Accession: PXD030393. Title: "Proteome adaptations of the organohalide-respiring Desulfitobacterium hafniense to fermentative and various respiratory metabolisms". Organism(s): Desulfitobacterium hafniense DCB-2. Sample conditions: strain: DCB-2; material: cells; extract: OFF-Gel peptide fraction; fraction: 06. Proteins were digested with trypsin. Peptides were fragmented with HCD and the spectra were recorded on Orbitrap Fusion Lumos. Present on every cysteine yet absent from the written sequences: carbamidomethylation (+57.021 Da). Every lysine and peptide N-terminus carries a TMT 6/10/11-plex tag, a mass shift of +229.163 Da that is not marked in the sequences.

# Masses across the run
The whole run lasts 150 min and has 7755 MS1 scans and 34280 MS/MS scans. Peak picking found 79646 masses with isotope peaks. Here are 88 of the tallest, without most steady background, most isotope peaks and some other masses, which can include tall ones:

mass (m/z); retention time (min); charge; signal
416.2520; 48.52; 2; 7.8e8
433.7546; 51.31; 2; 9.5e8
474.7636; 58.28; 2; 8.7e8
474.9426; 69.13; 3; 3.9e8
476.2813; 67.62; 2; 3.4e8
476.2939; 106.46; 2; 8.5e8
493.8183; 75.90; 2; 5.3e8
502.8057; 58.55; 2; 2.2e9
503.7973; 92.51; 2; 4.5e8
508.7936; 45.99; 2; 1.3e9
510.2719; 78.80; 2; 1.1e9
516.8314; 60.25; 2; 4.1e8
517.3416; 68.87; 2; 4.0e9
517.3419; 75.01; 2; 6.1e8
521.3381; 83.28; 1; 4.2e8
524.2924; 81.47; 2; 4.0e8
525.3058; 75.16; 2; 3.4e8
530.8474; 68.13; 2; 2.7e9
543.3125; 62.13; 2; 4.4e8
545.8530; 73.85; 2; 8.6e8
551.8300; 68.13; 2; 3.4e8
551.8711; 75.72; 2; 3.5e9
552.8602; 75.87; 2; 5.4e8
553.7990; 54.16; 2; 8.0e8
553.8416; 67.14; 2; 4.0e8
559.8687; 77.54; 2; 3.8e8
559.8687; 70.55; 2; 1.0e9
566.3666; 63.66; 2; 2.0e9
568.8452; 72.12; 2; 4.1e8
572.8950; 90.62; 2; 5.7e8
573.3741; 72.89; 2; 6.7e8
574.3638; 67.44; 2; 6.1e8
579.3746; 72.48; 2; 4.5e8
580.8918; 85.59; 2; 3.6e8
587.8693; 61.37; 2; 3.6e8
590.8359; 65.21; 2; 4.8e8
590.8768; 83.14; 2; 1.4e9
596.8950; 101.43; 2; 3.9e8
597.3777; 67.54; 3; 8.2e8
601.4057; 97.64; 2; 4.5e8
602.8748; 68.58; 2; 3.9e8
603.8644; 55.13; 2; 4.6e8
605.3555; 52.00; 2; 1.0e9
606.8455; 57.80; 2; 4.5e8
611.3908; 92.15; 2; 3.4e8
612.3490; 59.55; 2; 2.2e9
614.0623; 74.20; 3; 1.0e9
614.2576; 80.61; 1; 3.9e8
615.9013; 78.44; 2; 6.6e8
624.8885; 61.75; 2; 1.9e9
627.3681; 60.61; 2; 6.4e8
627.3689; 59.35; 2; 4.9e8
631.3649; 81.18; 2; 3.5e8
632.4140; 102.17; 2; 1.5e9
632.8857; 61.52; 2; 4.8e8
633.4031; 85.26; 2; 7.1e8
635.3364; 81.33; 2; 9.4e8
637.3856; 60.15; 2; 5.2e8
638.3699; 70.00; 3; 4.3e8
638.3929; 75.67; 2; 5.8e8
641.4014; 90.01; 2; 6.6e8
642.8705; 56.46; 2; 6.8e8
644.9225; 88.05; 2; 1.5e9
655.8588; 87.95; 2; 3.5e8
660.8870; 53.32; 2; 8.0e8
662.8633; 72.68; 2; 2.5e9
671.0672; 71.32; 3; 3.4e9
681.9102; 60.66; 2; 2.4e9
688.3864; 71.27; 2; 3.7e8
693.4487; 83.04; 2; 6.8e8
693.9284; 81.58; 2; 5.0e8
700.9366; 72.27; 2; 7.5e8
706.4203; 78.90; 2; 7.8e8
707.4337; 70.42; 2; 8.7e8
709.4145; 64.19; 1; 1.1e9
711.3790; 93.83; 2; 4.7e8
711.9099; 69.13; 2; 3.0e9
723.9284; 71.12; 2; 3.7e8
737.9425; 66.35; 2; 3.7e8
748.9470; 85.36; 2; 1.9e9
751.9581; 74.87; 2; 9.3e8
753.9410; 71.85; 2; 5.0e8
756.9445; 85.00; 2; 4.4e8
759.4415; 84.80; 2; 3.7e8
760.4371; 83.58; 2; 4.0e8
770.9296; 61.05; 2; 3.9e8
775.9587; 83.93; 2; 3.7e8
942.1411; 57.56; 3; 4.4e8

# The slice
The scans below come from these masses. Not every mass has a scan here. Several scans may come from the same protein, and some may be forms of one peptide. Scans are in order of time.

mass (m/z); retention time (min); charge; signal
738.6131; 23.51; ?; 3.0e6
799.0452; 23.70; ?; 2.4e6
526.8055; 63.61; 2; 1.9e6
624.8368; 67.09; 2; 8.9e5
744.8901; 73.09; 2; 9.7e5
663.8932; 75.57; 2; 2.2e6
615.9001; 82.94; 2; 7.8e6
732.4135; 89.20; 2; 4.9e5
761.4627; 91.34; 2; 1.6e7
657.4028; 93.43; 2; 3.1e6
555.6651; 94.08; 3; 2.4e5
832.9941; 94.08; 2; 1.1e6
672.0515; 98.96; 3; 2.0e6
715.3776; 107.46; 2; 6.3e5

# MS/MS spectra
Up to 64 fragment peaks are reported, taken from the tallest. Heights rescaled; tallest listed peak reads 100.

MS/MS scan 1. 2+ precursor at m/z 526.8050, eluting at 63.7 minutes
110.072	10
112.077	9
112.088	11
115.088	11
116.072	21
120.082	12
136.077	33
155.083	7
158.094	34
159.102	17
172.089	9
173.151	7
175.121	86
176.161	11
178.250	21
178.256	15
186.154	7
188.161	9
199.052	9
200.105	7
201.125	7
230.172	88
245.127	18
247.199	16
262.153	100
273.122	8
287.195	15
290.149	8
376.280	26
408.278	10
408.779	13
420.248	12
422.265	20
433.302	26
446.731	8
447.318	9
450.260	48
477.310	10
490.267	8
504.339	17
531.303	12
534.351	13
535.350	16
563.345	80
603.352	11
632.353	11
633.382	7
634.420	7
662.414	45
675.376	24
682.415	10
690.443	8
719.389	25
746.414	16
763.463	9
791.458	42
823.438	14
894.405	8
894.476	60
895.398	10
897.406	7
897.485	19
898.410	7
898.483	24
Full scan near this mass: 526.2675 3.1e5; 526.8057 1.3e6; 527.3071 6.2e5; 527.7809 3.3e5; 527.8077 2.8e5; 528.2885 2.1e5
Candidate peptides:
1. GYLVESR, 0.98
From: Transcriptional regulator CtsR (Dhaf_0386, B8G1T0)
Matched peaks: y2 262.153; intact tag 230.172; y1 175.121; b3 563.345; b2 450.260; b4 662.414; b5 791.458; y1-NH3 158.094; imm(Y) 136.077; a2 422.265; y2-NH3 245.127; a3 535.350; b1 287.195; imm(R-NH3) 112.088; y5 603.352; a5 763.463; y4 490.267; a4 634.420

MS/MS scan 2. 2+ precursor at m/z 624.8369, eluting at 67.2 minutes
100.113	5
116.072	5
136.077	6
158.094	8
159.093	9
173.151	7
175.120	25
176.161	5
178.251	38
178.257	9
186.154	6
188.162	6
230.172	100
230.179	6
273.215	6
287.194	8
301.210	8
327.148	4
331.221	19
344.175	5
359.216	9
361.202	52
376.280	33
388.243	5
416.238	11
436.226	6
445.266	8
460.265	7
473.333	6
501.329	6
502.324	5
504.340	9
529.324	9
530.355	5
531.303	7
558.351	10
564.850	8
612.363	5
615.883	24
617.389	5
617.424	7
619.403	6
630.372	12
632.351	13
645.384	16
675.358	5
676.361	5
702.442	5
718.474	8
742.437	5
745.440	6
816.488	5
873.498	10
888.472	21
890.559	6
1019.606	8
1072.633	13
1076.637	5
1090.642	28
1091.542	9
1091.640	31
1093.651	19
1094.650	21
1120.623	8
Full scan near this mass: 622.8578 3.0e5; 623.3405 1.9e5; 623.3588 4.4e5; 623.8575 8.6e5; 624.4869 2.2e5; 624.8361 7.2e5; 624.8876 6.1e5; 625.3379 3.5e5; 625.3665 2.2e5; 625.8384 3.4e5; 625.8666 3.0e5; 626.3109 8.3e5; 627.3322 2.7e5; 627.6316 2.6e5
Candidate peptides:
1. ASGISQDWR, 0.90
From: NADH dehydrogenase (Ubiquinone) 30 kDa subunit (Dhaf_4284, B8FUL9)
Matched peaks: intact tag 230.172; y2 361.202; y1 175.120; b7 888.472; b5 645.384; b4 558.351; imm(W) 159.093; b1 301.210; b3 445.266; y1-NH3 158.094; a1 273.215; b2 388.243; a4 530.355; a5 617.389; y2-NH3 344.175

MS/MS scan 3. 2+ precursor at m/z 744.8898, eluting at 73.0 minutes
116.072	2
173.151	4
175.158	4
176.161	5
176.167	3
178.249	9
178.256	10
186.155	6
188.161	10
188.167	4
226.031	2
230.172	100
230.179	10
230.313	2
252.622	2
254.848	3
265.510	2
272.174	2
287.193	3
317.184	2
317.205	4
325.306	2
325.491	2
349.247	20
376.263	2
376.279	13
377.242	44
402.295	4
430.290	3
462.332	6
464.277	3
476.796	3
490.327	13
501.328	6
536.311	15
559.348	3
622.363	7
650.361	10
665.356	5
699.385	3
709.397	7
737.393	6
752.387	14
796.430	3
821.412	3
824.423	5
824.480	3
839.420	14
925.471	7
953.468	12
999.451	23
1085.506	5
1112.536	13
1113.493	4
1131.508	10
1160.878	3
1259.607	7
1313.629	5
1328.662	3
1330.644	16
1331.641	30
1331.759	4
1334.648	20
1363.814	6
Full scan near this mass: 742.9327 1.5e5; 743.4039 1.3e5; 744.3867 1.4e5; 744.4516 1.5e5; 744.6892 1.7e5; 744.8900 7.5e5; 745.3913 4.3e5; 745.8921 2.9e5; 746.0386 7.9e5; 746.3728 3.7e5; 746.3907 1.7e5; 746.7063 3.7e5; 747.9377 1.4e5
Candidate peptides:
1. FICSSECK, 0.99
From: DUF177 domain-containing protein (Dhaf_3825, B8FRT1)
Matched peaks: intact tag 230.172; b1 377.242; y6 999.451; a1 349.247; y2 536.311; y5 839.420; y4 752.387; b2 490.327; y1 376.279; y7 1112.536; b6 953.468; b3 650.361; a6 925.471; a4 709.397; a3 622.363; a2 462.332; b4 737.393; b5 824.423; y3 665.356; a7 1085.506; b7 1113.493; a5 796.430; y5-H2O 821.412

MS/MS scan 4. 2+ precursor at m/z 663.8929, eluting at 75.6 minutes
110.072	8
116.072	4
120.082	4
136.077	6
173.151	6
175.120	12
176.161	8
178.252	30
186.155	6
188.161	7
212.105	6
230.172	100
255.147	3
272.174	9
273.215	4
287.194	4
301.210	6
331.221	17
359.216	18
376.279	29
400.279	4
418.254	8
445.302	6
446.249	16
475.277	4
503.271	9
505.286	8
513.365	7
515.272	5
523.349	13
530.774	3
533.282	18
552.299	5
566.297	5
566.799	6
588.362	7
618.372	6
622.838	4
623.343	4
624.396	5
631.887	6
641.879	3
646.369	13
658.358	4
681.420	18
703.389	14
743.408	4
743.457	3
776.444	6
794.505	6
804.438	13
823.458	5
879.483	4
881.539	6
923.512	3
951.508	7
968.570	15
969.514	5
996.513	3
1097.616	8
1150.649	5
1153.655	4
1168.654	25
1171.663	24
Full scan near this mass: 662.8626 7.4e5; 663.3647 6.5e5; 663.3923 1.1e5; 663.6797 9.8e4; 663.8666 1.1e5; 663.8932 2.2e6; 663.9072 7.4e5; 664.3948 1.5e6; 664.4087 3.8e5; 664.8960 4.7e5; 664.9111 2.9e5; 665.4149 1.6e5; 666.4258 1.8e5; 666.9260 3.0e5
Candidate peptides:
1. ESSLGTFK, 0.99
From: pPIWI-RE three-gene island domain-containing protein (Dhaf_0646, B8FVS5)
Matched peaks: intact tag 230.172; y1 376.279; y4 681.420; b3 533.282; b1 359.216; a1 331.221; b2 446.249; y7 968.570; b5 703.389; y2 523.349; b4 646.369; b6 804.438; a2 418.254; a3 505.286; b7 951.508; a4 618.372; y5 794.505; a6 776.444; y6 881.539; b3-H2O 515.272; y3 624.396; imm(F) 120.082; a7 923.512

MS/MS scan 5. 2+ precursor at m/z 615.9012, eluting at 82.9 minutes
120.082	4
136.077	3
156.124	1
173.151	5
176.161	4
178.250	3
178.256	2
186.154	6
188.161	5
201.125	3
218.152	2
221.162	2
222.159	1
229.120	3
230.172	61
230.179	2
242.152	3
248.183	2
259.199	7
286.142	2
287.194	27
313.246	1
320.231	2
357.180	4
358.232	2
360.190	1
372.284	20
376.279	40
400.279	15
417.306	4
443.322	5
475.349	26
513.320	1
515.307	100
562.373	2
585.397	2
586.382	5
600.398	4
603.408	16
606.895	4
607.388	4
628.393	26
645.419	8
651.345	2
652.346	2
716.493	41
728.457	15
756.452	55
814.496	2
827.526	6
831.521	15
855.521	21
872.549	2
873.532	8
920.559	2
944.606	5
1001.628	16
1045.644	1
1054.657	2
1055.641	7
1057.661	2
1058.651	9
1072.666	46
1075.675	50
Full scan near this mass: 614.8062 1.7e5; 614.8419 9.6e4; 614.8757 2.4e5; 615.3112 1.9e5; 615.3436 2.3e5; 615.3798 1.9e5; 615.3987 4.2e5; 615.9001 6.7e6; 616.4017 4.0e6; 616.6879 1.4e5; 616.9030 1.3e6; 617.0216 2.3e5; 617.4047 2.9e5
Candidate peptides:
1. GIDLQVK, 0.99
From: ABC transporter related (Dhaf_1042, B8FZM8)
Matched peaks: b3 515.307; intact tag 230.172; b5 756.452; y4 716.493; y1 376.279; b1 287.194; y2 475.349; b4 628.393; b6 855.521; a2 372.284; y3 603.408; b2 400.279; y5 831.521; a5 728.457; a1 259.199; a6 827.526; y3-NH3 586.382; y6 944.606; int(DLQ) 357.180; precursor-NH3²⁺ 607.388; a4 600.398; precursor-H2O²⁺ 606.895; int(ID) 229.120; int(LQ) 242.152; int(ID-CO) 201.125; y5-NH3 814.496; y3-H2O 585.397

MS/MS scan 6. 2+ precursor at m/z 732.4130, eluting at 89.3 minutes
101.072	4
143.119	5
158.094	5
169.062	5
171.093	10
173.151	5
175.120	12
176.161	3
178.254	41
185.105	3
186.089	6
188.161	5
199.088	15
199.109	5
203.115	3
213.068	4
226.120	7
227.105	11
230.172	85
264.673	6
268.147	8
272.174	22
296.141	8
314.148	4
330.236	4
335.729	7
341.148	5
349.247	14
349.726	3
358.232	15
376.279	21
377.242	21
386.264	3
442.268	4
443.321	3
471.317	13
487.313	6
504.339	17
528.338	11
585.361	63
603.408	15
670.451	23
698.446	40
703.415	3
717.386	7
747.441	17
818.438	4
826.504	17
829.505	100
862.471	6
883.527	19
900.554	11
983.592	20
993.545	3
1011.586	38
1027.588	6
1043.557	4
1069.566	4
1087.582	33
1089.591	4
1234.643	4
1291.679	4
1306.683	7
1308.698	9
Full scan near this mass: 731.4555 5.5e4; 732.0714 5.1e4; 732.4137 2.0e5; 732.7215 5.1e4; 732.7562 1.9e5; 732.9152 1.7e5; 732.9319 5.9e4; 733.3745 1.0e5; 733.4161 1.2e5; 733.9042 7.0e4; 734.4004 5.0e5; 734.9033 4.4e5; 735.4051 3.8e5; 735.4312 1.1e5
Candidate peptides:
1. FPQDTLTGLSR, 0.85
2. something else, 0.15
From: Peptidase M56 BlaR1 (Dhaf_1934, B8FR59)
Matched peaks: intact tag 230.172; y10 1087.582; b1 377.242; y7 747.441; a1 349.247; y1 175.120; b4 717.386; y8 862.471; y1-NH3 158.094; imm(Q) 101.072; b5 818.438; b8 1089.591; y10-H2O 1069.566

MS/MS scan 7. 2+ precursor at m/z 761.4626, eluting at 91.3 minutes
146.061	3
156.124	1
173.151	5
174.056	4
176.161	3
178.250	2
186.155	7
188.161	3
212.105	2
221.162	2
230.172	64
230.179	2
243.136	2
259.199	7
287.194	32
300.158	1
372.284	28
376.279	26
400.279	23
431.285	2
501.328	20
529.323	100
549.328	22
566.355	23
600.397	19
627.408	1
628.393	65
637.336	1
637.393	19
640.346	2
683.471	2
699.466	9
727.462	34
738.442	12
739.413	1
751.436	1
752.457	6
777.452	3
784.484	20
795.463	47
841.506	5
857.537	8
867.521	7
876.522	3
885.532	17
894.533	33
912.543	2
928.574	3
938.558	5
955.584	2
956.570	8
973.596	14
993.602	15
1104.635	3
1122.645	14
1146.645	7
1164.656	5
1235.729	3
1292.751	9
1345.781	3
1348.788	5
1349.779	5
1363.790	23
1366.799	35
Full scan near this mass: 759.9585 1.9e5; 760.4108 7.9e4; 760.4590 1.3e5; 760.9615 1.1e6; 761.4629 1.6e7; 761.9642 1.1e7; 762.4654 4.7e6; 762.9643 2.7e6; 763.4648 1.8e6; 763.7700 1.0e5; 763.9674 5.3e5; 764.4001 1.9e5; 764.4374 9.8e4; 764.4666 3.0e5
Candidate peptides: none found

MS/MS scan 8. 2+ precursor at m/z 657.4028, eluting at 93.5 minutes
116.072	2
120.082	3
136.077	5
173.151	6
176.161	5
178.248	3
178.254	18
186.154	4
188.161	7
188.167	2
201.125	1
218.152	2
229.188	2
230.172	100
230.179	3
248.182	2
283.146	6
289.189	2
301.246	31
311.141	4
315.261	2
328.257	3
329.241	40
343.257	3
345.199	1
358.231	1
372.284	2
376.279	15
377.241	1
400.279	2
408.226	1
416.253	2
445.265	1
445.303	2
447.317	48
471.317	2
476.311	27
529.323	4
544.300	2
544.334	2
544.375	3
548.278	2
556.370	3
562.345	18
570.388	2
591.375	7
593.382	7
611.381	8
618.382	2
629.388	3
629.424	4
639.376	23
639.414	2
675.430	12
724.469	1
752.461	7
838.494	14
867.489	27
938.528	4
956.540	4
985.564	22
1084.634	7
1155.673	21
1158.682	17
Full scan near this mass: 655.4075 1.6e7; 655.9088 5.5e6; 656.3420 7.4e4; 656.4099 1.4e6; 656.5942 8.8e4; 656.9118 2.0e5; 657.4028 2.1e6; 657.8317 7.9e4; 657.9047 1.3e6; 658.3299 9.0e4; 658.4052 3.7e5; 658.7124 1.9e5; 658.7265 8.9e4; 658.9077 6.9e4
Candidate peptides:
1. VFYIDAK, 0.99
From: pPIWI-RE three-gene island domain-containing protein (Dhaf_0646, B8FVS5)
Matched peaks: intact tag 230.172; y2 447.317; b1 329.241; a1 301.246; b2 476.311; b5 867.489; b3 639.376; y6 985.564; y3 562.345; y1 376.279; y5 838.494; y4 675.430; a3 611.381; b4 752.461; int(FY-CO) 283.146; imm(Y) 136.077; b6 938.528; int(FY) 311.141; imm(F) 120.082; y3-H2O 544.334; a4 724.469

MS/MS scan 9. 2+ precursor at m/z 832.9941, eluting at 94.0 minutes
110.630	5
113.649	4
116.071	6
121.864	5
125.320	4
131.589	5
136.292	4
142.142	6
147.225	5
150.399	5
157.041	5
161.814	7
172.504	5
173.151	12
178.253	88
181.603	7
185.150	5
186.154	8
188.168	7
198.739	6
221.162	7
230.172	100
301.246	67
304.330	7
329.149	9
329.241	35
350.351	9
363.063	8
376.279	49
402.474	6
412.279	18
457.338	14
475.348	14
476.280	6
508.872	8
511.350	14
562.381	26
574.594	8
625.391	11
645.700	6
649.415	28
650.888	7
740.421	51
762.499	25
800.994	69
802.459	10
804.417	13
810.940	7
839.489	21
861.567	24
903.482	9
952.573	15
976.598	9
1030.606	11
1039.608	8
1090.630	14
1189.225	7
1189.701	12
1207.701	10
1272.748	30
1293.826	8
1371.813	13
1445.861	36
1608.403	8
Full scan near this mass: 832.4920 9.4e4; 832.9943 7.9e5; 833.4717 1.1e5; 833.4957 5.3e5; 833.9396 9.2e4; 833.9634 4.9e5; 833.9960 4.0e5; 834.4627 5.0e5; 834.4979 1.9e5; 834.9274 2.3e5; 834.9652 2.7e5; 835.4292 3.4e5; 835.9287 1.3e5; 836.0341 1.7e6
Candidate peptides:
1. VM[Oxidation]VNDVLSSVK, 0.99
From: Coat F domain protein (Dhaf_0016, B8FXY0)
Matched peaks: intact tag 230.172; precursor-CH4SO²⁺ 800.994; a1 301.246; b5-CH4SO 740.421; y1 376.279; b1 329.241; y10-CH4SO 1272.748; y4 649.415; y3 562.381; y5 762.499; y6 861.567; b6-CH4SO 839.489; b2-CH4SO 412.279; b7-CH4SO 952.573; b3-CH4SO 511.350; y2-H2O 457.338; y2 475.348; y8 1090.630; b5 804.417; y9 1189.701; b4-CH4SO 625.391; b6 903.482; y7 976.598; int(VND) 329.149; b8-CH4SO 1039.608; b2 476.280

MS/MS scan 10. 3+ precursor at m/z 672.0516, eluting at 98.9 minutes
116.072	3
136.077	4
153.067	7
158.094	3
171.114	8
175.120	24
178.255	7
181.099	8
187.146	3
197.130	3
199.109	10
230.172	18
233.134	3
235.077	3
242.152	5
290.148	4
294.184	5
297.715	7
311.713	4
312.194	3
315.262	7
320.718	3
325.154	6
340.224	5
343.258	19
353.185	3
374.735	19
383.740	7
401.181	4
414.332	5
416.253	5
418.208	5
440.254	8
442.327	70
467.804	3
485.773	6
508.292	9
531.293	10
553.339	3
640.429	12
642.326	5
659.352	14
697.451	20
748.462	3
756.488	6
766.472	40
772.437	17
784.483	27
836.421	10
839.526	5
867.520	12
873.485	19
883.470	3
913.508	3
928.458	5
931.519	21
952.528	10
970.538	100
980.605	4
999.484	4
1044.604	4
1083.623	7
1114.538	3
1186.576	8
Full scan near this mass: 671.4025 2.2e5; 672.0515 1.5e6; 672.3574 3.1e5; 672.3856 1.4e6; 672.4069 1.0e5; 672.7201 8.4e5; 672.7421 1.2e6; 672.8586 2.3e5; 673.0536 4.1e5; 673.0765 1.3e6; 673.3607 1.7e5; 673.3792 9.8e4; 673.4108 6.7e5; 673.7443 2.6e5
Candidate peptides:
1. LVPTGSM[Oxidation]LPTIQLQDR, 0.50
2. IVPTGSM[Oxidation]LPTIQLQDR, 0.50
These differ only by I and L, which have the same mass.
From: Signal peptidase I (Dhaf_2722, B8FWD6)
Matched peaks (best match): y8 970.538; b2 442.327; b6-H2O 766.472; b6 784.483; y1 175.120; b7 931.519; b5 697.451; b1 343.258; y7 873.485; intact tag 230.172; y6 772.437; y5 659.352; b4 640.429; b7-CH4SO 867.520; y8-H2O 952.528; int(PT) 199.109; y4 531.293; int(PT-CO) 171.114; int(PT-H2O) 181.099; int(PTIQ) 440.254; y9 1083.623; a1 315.262; a6 756.488; y8²⁺ 485.773; int(IQ) 242.152; y5-NH3 642.326; int(LPT-H2O) 294.184; a2 414.332; y3 418.208; y3-NH3 401.181; b8 1044.604; y2 290.148; b8-CH4SO 980.605; int(VP) 197.130; y1-NH3 158.094; b7-H2O 913.508; int(PTIQL) 553.339; int(LPT) 312.194; int(SM[Oxidation]) 235.077

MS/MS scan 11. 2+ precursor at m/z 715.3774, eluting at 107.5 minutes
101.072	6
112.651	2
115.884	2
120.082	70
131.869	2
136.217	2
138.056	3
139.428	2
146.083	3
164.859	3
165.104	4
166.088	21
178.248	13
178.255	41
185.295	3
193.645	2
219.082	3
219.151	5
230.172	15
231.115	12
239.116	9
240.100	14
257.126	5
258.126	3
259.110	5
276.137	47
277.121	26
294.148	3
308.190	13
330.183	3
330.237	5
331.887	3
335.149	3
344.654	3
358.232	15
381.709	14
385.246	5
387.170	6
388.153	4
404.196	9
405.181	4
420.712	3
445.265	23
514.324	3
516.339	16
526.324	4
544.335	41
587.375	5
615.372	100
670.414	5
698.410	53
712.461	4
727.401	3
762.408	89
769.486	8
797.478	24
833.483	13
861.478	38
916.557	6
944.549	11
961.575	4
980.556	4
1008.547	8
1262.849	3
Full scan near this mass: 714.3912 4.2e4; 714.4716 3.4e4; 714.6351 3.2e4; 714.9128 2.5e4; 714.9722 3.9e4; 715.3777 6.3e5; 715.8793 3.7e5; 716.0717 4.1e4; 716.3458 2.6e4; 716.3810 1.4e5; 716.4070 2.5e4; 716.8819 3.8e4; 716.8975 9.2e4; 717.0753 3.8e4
Candidate peptides:
1. QSVAM[Oxidation]VFQQF, 0.99
From: ABC transporter related (Dhaf_1042, B8FZM8)
Matched peaks: b4 615.372; b5 762.408; imm(F) 120.082; b5-CH4SO 698.410; y2-H2O 276.137; b3 544.335; b6 861.478; y2-NH3 277.121; b6-CH4SO 797.478; b2 445.265; y1 166.088; a3 516.339; b1 358.232; intact tag 230.172; a6 833.483; b7-CH4SO 944.549; y3-H2O 404.196; b7 1008.547; imm(Q) 101.072; a4 587.375; a1 330.237; int(QQ) 257.126; a7 980.556; y3-NH3 405.181; b3-H2O 526.324; int(AM[Oxidation]) 219.082; y2 294.148

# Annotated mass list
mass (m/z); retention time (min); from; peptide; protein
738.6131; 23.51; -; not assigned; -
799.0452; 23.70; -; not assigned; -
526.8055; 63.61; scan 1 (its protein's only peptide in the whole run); GYLVESR; Transcriptional regulator CtsR (B8G1T0) (rests on one peptide)
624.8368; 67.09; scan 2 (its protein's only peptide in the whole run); ASGISQDWR; NADH dehydrogenase (Ubiquinone) 30 kDa subunit (B8FUL9) (rests on one peptide)
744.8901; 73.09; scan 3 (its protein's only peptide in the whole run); FICSSECK; DUF177 domain-containing protein (B8FRT1) (rests on one peptide)
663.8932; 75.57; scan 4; ESSLGTFK; pPIWI-RE three-gene island domain-containing protein (B8FVS5)
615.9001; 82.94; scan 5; GIDLQVK; ABC transporter related (B8FZM8)
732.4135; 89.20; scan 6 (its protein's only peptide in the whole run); FPQDTLTGLSR; Peptidase M56 BlaR1 (B8FR59) (rests on one peptide)
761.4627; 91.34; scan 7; not assigned; -
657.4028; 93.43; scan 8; VFYIDAK; pPIWI-RE three-gene island domain-containing protein (B8FVS5)
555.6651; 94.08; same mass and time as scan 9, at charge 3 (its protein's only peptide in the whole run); VM[Oxidation]VNDVLSSVK; Coat F domain protein (B8FXY0) (rests on one peptide)
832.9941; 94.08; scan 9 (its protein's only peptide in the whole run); VM[Oxidation]VNDVLSSVK; Coat F domain protein (B8FXY0) (rests on one peptide)
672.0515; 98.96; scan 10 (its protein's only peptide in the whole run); LVPTGSM[Oxidation]LPTIQLQDR (I or L uncertain); Signal peptidase I (B8FWD6) (rests on one peptide)
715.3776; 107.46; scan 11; QSVAM[Oxidation]VFQQF; ABC transporter related (B8FZM8)

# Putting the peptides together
- Scans 4 and 8: 2 peptides of pPIWI-RE three-gene island domain-containing protein (Dhaf_0646, B8FVS5). These scans cover residues 660-667 and 971-977 of its 1025 residues.
- Scans 5 and 11: 2 peptides of ABC transporter related (Dhaf_1042, B8FZM8). These scans cover residues 19-25 and 77-86 of its 241 residues.